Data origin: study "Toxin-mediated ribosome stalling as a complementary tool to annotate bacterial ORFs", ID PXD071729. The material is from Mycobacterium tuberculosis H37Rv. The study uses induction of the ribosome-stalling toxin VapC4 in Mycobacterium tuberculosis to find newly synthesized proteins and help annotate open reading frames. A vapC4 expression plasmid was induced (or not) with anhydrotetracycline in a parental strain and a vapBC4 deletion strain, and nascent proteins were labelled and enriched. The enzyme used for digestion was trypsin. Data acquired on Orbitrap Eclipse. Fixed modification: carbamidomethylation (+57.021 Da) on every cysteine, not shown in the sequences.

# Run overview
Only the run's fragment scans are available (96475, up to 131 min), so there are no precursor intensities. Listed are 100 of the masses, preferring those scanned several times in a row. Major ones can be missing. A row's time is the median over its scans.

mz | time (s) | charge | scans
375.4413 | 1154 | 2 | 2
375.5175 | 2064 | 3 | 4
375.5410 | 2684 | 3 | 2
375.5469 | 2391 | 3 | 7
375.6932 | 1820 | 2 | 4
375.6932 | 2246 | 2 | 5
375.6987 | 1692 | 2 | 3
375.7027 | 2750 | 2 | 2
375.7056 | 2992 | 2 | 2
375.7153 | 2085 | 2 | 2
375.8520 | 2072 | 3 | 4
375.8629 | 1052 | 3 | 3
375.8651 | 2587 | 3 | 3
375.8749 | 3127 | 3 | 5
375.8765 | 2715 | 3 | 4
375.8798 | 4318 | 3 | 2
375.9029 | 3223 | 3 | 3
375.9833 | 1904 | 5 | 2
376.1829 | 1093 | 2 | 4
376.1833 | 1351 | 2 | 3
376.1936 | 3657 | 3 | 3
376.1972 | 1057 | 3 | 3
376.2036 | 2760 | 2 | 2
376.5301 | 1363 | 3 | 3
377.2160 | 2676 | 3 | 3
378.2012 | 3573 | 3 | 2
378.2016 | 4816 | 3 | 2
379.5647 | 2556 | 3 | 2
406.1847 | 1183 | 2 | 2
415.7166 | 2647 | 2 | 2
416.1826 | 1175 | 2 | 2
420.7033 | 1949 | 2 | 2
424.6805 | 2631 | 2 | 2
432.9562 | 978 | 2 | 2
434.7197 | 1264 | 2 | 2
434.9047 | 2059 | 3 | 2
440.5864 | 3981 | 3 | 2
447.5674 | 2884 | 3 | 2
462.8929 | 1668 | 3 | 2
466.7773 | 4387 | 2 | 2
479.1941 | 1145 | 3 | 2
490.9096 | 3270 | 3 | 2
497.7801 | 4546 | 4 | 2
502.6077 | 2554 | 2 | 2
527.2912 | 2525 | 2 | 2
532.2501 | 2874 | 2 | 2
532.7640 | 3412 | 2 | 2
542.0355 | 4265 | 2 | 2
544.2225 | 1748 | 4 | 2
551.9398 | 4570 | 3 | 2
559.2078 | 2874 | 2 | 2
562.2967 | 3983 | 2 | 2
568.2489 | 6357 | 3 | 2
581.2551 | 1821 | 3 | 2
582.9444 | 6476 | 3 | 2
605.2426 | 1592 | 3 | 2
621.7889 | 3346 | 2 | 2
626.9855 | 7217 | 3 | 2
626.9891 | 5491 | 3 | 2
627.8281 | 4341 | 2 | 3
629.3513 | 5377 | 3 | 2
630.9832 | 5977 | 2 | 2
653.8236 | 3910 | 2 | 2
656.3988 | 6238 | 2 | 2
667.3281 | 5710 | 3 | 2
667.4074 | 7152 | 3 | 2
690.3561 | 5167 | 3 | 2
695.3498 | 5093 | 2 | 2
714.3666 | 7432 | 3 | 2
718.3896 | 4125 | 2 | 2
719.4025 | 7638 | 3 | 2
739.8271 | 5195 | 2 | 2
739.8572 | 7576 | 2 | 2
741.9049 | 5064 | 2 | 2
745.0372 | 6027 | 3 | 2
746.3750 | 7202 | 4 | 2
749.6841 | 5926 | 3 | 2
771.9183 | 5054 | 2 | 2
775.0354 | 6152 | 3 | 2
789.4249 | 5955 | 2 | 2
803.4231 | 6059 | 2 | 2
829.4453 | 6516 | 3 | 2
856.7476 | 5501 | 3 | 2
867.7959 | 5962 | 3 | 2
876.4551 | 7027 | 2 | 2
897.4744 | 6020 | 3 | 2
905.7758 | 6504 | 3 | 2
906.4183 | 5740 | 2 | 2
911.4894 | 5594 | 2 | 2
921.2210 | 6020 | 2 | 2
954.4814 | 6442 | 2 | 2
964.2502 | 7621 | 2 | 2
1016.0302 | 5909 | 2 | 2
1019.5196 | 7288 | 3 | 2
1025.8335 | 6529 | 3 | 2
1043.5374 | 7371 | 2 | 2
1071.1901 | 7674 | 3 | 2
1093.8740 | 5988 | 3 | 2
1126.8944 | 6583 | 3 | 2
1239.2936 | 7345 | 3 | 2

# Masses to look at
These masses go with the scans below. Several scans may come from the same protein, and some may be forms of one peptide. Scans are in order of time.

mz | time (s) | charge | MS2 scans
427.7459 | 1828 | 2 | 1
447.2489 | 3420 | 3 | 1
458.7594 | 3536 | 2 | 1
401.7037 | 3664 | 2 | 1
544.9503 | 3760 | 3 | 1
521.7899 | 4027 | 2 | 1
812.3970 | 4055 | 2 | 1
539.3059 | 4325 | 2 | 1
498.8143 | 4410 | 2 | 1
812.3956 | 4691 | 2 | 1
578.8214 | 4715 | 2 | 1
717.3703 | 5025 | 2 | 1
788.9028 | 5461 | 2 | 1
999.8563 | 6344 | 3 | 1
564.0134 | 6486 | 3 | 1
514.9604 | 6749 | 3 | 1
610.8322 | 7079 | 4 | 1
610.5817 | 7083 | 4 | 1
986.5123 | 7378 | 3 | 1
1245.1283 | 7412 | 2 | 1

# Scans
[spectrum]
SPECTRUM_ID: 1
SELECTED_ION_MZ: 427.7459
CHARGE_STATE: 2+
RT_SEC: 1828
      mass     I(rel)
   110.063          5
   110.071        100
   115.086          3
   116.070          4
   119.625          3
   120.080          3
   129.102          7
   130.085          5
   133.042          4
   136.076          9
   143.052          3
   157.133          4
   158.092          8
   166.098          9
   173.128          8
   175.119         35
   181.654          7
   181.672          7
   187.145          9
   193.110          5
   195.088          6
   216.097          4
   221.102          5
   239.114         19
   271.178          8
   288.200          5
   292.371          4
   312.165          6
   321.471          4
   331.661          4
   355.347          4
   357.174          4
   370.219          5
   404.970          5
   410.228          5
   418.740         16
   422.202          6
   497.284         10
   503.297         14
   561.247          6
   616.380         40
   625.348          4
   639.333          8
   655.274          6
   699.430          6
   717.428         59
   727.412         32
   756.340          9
Best candidate: HTLSQLR
Certainty: 99%
Ion assignments: y1 (175.119), y2 (288.200), y4 (503.297), y5 (616.380), y6 (717.428), b2 (239.114), y1-17 (158.092), y2-17 (271.178), b2-18 (221.102), precursor-18^2 (418.740), internal SQ (216.097), immonium H (110.071)

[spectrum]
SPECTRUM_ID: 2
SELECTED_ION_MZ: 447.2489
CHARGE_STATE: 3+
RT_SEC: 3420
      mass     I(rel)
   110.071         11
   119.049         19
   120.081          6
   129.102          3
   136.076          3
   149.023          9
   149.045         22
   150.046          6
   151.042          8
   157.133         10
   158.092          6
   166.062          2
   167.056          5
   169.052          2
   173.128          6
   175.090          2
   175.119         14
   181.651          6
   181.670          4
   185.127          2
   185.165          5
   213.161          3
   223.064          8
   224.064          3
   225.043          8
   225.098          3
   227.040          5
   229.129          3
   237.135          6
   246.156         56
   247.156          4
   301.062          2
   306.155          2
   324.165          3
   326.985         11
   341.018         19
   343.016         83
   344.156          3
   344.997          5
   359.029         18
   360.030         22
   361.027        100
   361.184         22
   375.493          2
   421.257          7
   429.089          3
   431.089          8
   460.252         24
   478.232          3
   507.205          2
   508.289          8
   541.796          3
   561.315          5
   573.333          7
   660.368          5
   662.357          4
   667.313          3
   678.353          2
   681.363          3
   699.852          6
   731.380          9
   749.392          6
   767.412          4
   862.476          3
Best candidate: AIVHSATSLVDAR
Certainty: 99%
Ion assignments: y1 (175.119), y2 (246.156), y3 (361.184), y4 (460.252), y5 (573.333), y6 (660.368), b2 (185.127), b4 (421.257), b5 (508.289), b8 (767.412), y1-17 (158.092), y2-17 (229.129), y3-17 (344.156), b6-18 (561.315), b7-18 (662.357), b8-18 (749.392), b9-18 (862.476), a2 (157.133), internal VHS-18 (306.155), internal VHS (324.165), immonium H (110.071)

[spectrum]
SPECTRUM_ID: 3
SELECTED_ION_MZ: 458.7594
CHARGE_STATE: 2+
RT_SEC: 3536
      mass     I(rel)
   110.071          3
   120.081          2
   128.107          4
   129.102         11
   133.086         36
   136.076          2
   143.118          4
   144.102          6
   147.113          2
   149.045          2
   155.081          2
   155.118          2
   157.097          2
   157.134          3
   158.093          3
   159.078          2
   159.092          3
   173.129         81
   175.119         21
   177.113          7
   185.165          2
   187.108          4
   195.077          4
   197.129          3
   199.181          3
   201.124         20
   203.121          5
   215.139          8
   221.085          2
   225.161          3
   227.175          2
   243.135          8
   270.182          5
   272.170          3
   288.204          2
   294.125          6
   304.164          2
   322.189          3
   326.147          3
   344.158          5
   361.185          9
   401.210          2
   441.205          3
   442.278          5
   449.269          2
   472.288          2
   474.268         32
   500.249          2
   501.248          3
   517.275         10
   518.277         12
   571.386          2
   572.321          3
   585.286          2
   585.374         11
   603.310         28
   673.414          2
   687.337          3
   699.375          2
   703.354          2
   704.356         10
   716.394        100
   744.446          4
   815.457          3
Best candidate: TVLELGER
Certainty: 99%
Ion assignments: y1 (175.119), y2 (304.164), y3 (361.185), y4 (474.268), y5 (603.310), y6 (716.394), y7 (815.457), b2 (201.124), y1-17 (158.093), y3-17 (344.158), y6-17 (699.375), a2 (173.129), internal LE-28 (215.139), internal LE (243.135)

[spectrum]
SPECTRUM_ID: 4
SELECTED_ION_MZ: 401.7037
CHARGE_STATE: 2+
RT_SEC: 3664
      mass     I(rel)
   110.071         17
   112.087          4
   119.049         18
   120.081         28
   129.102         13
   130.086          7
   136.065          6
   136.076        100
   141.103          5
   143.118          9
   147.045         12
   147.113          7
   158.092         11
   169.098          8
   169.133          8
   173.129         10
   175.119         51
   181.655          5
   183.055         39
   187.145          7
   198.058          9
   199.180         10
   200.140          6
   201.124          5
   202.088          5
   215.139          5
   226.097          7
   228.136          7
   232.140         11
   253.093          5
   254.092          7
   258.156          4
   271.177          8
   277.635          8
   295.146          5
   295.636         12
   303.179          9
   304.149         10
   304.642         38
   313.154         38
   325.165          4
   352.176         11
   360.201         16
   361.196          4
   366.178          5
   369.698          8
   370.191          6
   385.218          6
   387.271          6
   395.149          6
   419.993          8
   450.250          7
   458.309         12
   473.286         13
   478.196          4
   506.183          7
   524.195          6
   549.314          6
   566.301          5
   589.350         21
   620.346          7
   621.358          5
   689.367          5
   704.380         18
Best candidate: no peptide assigned

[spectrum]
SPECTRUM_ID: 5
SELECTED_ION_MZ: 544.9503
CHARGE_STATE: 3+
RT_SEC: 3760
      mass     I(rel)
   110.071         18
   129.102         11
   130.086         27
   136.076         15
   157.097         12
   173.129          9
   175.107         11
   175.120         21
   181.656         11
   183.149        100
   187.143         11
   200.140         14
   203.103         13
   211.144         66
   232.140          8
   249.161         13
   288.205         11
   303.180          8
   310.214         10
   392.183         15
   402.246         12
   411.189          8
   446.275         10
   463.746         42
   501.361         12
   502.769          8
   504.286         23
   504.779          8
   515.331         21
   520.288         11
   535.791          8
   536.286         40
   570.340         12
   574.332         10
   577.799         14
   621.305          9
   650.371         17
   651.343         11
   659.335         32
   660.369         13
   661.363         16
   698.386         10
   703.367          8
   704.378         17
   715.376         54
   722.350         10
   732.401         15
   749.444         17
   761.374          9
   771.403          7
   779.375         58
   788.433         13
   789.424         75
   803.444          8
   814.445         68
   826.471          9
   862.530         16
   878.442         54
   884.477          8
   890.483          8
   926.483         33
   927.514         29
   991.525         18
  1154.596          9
Best candidate: TTIYDLHGASQGITR
Certainty: 99%
Ion assignments: y1 (175.120), y4 (446.275), y5 (574.332), y6 (661.363), y7 (732.401), y8 (789.424), y9 (926.483), y9^2 (463.746), y10^2 (520.288), y11 (1154.596), y11^2 (577.799), y12^2 (659.335), b2 (203.103), y7-17 (715.376), a2 (175.107), internal IYD (392.183), immonium H (110.071), immonium Y (136.076)

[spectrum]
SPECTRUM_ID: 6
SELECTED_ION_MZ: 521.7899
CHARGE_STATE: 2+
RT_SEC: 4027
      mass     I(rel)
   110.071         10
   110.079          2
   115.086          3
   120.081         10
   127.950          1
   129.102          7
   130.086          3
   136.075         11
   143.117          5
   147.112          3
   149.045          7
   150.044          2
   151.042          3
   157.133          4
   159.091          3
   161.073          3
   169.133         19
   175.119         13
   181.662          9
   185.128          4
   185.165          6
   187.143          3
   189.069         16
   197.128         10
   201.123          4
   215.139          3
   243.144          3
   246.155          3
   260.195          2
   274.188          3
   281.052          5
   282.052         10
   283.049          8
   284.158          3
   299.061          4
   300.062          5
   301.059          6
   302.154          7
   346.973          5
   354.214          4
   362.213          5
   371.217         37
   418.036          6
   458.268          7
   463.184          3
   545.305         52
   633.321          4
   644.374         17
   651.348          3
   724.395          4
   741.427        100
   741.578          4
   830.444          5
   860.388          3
Best candidate: MGIPVSSPVR
Certainty: 99%
Ion assignments: y1 (175.119), y2 (274.188), y4 (458.268), y5 (545.305), y6 (644.374), y7 (741.427), y7^2 (371.217), b2 (189.069), b3 (302.154), y3-17 (354.214), y7-17 (724.395), y7-18^2 (362.213), a2 (161.073), internal PV-28 (169.133), internal PV (197.128), internal PVS (284.158)

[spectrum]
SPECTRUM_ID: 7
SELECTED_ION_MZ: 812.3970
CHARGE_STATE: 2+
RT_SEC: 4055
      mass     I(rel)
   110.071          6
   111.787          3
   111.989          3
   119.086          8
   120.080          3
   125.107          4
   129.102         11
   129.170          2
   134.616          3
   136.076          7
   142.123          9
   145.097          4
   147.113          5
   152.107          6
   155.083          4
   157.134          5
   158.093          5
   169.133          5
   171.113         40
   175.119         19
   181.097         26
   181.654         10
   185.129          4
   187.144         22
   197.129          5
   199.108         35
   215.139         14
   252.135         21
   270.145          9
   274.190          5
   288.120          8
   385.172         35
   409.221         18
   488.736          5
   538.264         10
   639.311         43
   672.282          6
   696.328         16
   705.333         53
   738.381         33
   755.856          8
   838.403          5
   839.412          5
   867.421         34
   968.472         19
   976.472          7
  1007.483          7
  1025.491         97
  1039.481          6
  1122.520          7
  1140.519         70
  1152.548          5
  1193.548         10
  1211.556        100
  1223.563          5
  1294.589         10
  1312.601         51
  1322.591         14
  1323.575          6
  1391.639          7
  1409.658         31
Best candidate: LTPTADGTEVTESFR
Certainty: 99%
Ion assignments: y1 (175.119), y3 (409.221), y4 (538.264), y5 (639.311), y6 (738.381), y7 (867.421), y8 (968.472), y9 (1025.491), y10 (1140.519), y11 (1211.556), y12 (1312.601), y13 (1409.658), y13^2 (705.333), y14^2 (755.856), b2 (215.139), y1-17 (158.093), y9-18 (1007.483), y10-18 (1122.520), y11-18 (1193.548), y12-18 (1294.589), y13-18 (1391.639), y13-18^2 (696.328), b2-18 (197.129), a2 (187.144), internal TP-28 (171.113), internal TP-18 (181.097), internal TP (199.108), internal PTA-18 (252.135), internal PTA (270.145), internal TAD (288.120), internal PTAD (385.172), immonium F (120.080)

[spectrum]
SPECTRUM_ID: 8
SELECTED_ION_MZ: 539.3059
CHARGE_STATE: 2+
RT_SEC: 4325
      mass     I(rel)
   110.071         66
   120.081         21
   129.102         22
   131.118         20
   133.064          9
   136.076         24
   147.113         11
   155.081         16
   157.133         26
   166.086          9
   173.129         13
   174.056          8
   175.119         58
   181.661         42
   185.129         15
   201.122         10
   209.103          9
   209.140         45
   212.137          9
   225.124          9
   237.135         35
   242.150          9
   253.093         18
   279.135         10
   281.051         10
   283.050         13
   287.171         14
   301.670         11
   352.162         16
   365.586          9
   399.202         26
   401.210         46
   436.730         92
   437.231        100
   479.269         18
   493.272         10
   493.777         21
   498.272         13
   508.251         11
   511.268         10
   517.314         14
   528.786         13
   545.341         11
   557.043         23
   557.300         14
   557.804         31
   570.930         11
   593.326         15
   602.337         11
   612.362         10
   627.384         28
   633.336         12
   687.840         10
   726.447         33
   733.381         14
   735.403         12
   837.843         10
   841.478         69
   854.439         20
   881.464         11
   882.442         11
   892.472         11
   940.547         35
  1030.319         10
Best candidate: HVDVPELLR
Certainty: 99%
Ion assignments: y1 (175.119), y5 (627.384), y6 (726.447), y7 (841.478), y8 (940.547), b2 (237.135), b3 (352.162), a2 (209.140), immonium H (110.071)

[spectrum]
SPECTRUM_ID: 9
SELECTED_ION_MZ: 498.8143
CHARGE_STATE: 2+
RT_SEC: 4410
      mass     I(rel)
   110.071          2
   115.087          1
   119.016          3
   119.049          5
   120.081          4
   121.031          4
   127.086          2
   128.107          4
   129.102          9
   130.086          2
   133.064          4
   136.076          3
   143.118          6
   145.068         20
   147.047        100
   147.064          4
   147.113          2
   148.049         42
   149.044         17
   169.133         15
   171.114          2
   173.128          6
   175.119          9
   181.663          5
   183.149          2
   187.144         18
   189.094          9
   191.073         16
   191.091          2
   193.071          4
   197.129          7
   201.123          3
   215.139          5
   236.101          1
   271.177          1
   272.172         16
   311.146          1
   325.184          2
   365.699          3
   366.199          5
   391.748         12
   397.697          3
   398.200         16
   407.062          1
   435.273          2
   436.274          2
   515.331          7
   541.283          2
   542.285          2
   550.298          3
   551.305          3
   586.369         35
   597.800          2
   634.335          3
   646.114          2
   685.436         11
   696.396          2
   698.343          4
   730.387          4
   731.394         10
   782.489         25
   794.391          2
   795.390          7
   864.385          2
Best candidate: TIPVAGAVLR
Certainty: 99%
Ion assignments: y1 (175.119), y5 (515.331), y6 (586.369), y7 (685.436), y8 (782.489), y8^2 (391.748), b2 (215.139), y2-17 (271.177), b2-18 (197.129), a2 (187.144)

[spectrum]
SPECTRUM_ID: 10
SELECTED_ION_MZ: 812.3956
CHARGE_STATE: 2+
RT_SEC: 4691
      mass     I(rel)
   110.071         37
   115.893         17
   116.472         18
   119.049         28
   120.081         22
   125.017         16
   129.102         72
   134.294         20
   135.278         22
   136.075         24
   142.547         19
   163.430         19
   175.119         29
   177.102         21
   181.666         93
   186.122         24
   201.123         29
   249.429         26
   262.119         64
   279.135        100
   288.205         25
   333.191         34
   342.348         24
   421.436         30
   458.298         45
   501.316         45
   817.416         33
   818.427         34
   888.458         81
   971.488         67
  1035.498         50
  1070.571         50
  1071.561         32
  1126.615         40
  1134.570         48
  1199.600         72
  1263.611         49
Best candidate: GFGVEVM(+15.99)ANSDNVLR
Certainty: 99%
Ion assignments: y1 (175.119), y2 (288.205), y4 (501.316), y7 (817.416), y8 (888.458), y9 (1035.498), y10 (1134.570), y11 (1263.611), b3 (262.119), y10-64 (1070.571), y11-64 (1199.600), a2 (177.102), immonium F (120.081), y7+i (818.427)

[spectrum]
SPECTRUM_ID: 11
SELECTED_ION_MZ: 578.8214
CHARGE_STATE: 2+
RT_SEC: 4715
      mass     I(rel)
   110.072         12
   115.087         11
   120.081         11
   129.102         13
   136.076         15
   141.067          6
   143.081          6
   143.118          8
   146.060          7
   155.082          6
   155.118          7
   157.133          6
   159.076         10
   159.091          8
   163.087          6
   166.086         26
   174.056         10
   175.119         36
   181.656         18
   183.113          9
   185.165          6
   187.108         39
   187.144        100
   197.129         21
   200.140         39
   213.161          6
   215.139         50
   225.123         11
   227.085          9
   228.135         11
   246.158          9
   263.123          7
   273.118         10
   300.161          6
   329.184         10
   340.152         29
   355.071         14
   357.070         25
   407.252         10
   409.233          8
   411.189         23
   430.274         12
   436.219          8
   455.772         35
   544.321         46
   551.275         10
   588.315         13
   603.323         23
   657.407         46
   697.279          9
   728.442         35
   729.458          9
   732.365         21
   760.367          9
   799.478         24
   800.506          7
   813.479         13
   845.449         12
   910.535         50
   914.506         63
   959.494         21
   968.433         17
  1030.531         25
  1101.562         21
Best candidate: ELDAAINALAR
Certainty: 99%
Ion assignments: y1 (175.119), y2 (246.158), y4 (430.274), y5 (544.321), y6 (657.407), y7 (728.442), y8 (799.478), y9 (914.506), b2-18 (225.123), b3-18 (340.152), b4-18 (411.189), a2 (215.139)

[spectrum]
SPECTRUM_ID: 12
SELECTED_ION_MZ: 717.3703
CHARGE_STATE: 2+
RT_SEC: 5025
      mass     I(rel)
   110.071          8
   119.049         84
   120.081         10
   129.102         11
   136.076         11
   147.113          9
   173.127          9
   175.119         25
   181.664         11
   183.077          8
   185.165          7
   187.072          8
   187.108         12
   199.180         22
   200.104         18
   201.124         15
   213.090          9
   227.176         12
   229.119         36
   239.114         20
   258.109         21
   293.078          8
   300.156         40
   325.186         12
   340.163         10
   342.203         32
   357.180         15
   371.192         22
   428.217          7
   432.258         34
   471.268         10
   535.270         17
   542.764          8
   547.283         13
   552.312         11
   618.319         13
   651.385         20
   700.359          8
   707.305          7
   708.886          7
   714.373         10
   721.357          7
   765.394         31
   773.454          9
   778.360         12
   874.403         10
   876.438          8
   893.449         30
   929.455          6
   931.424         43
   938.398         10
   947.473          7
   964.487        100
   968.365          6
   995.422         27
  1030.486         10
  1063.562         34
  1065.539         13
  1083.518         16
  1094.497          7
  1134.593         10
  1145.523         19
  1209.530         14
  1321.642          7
Best candidate: IDAAVAQFADSGLR
Certainty: 99%
Ion assignments: y1 (175.119), y4 (432.258), y5 (547.283), y6 (618.319), y7 (765.394), y8 (893.449), y9 (964.487), y10 (1063.562), y11 (1134.593), b2 (229.119), b3 (300.156), b4 (371.192), a2 (201.124), internal DAA (258.109), internal DAAV (357.180), immonium F (120.081)
Probably co-isolated: LLDVGCGWGGM(+15.99)VR (2+), giving b2 (227.176), b3 (342.203), y5 (535.270), y8 (938.398), y9 (995.422)

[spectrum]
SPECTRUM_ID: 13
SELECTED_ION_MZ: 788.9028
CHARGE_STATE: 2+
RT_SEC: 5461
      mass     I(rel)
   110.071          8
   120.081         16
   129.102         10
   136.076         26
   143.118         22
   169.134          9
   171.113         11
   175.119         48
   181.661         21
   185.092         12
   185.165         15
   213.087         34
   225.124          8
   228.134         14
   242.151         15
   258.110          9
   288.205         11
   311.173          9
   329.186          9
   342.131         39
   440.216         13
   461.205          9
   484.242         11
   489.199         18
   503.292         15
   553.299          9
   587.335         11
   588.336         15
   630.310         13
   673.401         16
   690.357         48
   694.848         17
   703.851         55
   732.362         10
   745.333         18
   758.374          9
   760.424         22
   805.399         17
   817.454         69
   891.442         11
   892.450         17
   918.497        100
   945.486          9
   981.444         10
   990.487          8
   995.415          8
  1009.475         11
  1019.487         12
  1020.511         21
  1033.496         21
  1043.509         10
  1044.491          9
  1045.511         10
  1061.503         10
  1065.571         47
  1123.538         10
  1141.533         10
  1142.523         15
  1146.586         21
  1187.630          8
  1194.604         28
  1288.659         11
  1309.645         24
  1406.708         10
Best candidate: GLPDEFTGSGLTNLR
Certainty: 99%
Ion assignments: y1 (175.119), y2 (288.205), y4 (503.292), y6 (673.401), y7 (760.424), y8 (817.454), y9 (918.497), y10 (1065.571), y11 (1194.604), y12 (1309.645), y13 (1406.708), y13^2 (703.851), b2 (171.113), y13-18^2 (694.848), a2 (143.118), internal PD-28 (185.092), internal PD (213.087), internal NL (228.134), internal PDE (342.131), internal PDEF (489.199), immonium F (120.081)

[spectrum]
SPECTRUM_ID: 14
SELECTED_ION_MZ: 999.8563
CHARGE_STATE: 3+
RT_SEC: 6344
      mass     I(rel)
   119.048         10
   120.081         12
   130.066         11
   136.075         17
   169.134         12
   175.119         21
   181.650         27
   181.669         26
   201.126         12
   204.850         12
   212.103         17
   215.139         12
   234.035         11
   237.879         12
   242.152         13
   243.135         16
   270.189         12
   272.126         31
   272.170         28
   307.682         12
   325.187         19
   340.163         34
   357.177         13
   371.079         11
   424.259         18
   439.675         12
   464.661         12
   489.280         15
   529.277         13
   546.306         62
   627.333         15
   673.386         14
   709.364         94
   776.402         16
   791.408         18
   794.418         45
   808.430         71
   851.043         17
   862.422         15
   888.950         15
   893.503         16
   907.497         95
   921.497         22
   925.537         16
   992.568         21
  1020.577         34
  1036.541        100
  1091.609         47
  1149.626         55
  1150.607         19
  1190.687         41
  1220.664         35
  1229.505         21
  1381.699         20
Best candidate: VPTPDNAVLLAVSPNQCAIEVVYGSQVR at M+1
Certainty: 90%
Ion assignments: y1 (175.119), y4 (489.280), y5 (546.306), y6 (709.364), y7 (808.430), y9 (1036.541), y10 (1149.626), y11 (1220.664), b8 (794.418), b9 (907.497), b10 (1020.577), b11 (1091.609), b12 (1190.687), y5-17 (529.277), y7-17 (791.408), b8-18 (776.402), a2 (169.134), internal PN (212.103), internal IE-28 (215.139), internal IE (243.135), internal PNQ (340.163), immonium Y (136.075)

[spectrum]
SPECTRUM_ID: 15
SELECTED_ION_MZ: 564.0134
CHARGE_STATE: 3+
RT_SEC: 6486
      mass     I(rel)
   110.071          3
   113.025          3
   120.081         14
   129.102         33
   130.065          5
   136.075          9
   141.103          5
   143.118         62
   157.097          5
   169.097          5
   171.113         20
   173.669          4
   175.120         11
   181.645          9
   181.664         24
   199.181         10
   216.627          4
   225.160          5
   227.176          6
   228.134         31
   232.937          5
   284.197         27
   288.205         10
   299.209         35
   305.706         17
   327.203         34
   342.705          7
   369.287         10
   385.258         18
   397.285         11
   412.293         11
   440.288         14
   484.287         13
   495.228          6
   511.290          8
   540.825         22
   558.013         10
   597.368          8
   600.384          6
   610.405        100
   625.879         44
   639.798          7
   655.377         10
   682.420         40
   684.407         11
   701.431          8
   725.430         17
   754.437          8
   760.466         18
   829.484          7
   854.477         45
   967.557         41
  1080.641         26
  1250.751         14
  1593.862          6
Best candidate: GLGVIGLLIEDPKPLR
Certainty: 99%
Ion assignments: y1 (175.120), y2 (288.205), y3 (385.258), y5 (610.405), y5^2 (305.706), y6 (725.430), y7 (854.477), y8 (967.557), y8^2 (484.287), y9^2 (540.825), y10^2 (597.368), y11 (1250.751), y11^2 (625.879), y12^2 (682.420), y14^2 (760.466), b2 (171.113), b3 (228.134), b4 (327.203), b5 (440.288), b11 (1080.641), a2 (143.118), a4 (299.209), a5 (412.293), precursor-18^3 (558.013), internal GV-28 (129.102), internal GV (157.097), internal LL-28 (199.181), internal LL (227.176), internal IGL (284.197), internal IGLL (397.285)

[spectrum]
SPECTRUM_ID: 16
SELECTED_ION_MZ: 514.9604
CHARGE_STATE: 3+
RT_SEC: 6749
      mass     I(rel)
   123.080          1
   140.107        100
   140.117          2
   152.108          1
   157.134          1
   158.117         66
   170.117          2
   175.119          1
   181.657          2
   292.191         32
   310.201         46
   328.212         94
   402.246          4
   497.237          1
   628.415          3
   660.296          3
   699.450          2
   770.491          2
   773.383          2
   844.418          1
Best candidate: YPGDAGVLAALLLNR
Certainty: 90%
Ion assignments: y1 (175.119), y3 (402.246), y5 (628.415), y6 (699.450), y7 (770.491), b7 (660.296), b8 (773.383), b9 (844.418)

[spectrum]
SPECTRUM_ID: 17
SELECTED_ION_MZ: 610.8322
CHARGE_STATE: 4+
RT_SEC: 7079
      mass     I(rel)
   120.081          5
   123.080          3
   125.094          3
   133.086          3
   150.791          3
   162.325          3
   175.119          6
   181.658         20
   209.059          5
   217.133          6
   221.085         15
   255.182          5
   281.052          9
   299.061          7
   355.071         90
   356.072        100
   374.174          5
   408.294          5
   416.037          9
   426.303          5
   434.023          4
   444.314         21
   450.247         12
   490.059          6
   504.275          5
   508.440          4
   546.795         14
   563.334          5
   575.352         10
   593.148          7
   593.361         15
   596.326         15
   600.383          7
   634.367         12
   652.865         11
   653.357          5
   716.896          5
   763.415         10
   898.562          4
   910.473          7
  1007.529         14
Best candidate: DTSHKPELLVALQPFEALAGFR at M+1
Certainty: 90%
Ion assignments: y1 (175.119), y4 (450.247), y5 (563.334), y6 (634.367), y7 (763.415), y8 (910.473), y9 (1007.529), y9^2 (504.275), b11^2 (596.326), b12^2 (652.865), b13^2 (716.896), internal PFE (374.174), immonium F (120.081)

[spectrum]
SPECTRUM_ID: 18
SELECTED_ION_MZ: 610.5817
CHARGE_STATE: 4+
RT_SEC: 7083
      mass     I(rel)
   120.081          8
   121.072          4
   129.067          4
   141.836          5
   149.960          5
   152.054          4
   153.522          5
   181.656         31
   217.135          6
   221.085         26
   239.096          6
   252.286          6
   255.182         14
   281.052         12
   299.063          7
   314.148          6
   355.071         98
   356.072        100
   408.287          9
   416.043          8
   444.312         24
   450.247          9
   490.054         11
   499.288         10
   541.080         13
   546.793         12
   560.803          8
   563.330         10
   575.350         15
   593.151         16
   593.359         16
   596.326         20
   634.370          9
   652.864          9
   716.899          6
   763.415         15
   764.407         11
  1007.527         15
Best candidate: DTSHKPELLVALQPFEALAGFR
Certainty: 90%
Ion assignments: y4 (450.247), y5 (563.330), y6 (634.370), y7 (763.415), y9 (1007.527), b10^2 (560.803), b11^2 (596.326), b12^2 (652.864), b13^2 (716.899), immonium F (120.081)

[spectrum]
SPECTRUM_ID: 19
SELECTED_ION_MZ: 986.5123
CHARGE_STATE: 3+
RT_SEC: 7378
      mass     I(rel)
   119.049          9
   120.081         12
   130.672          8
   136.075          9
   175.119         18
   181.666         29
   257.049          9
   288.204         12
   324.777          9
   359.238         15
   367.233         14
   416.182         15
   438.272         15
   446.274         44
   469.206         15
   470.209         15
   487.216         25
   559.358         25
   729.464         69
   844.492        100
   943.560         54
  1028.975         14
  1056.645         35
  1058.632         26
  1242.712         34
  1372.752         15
Best candidate: GAESAAPLGVAAASSAFEQGELVDGLISAIR
Certainty: 90%
Ion assignments: y1 (175.119), y2 (288.204), y3 (359.238), y4 (446.274), y5 (559.358), y7 (729.464), y8 (844.492), y9 (943.560), y10 (1056.645), y12 (1242.712), b5 (416.182), b6 (487.216), b6-18 (469.206), internal PLGV (367.233), internal PLGVA (438.272), immonium F (120.081)

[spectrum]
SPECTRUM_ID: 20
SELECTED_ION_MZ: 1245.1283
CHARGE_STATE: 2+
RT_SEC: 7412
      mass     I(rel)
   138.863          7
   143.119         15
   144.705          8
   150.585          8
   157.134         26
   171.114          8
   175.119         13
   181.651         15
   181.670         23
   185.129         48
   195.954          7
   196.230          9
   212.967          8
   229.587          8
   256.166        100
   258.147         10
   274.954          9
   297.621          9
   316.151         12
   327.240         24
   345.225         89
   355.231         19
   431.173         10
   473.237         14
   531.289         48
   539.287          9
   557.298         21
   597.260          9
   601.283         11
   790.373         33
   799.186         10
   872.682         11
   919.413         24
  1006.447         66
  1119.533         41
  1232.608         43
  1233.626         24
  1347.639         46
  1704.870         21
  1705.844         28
Best candidate: ALAVSDLDPFIDLLSEGSDADGLR
Certainty: 99%
Ion assignments: y1 (175.119), y3 (345.225), y5 (531.289), y8 (790.373), y9 (919.413), y10 (1006.447), y11 (1119.533), y12 (1232.608), y13 (1347.639), y16 (1704.870), b2 (185.129), b3 (256.166), b4 (355.231), b6 (557.298), b6-18 (539.287), a2 (157.134), a4 (327.240), internal AV-28 (143.119), internal AV (171.114), internal AVS (258.147), internal SDL (316.151)

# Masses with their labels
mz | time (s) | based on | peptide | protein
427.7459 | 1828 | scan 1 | HTLSQLR | devS
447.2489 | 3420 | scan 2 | AIVHSATSLVDAR | devS
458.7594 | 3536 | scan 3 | TVLELGER | manA
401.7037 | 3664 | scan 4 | not assigned | -
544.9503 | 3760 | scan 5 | TTIYDLHGASQGITR | devS
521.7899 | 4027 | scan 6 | MGIPVSSPVR | manA
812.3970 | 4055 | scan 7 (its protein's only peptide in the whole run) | LTPTADGTEVTESFR | Coenzyme Q-binding protein COQ10 START domain-containing protein (O07748) (rests on one peptide)
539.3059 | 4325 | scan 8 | HVDVPELLR | manA
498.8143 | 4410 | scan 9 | TIPVAGAVLR | devS
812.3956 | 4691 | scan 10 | GFGVEVM(+15.99)ANSDNVLR | manA
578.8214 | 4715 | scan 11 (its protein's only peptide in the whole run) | ELDAAINALAR | AB hydrolase-1 domain-containing protein (O86348) (rests on one peptide)
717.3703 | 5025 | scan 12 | IDAAVAQFADSGLR | devS
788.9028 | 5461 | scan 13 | GLPDEFTGSGLTNLR | devS
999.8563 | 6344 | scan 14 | VPTPDNAVLLAVSPNQCAIEVVYGSQVR at M+1 | Rv2468c
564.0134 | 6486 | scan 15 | GLGVIGLLIEDPKPLR | devS
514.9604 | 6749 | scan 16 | YPGDAGVLAALLLNR | manA
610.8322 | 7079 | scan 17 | DTSHKPELLVALQPFEALAGFR at M+1 | manA
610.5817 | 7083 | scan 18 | DTSHKPELLVALQPFEALAGFR | manA
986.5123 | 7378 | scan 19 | GAESAAPLGVAAASSAFEQGELVDGLISAIR | Rv2468c
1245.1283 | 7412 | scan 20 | ALAVSDLDPFIDLLSEGSDADGLR | manA

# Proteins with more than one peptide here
- Scans 1, 2, 5, 9, 12, 13 and 15: 7 peptides of Oxygen sensor histidine kinase response regulator DevS/DosS (devS, P9WGK3). These scans cover residues 20-26, 70-82, 117-132, 287-296, 441-455, 460-473 and 533-547 of its 578 residues.
- Scans 3, 6, 8, 10, 16, 17, 18 and 20: 7 peptides of mannose-6-phosphate isomerase (manA, O05898). These scans cover residues 115-124, 128-149, 160-183, 225-247, 269-283 and 290-298 of its 408 residues.
- Scans 14 and 19: 2 peptides of Uncharacterized protein Rv2468c (Rv2468c, P9WLA7). These scans cover residues 98-125 and 128-158 of its 167 residues.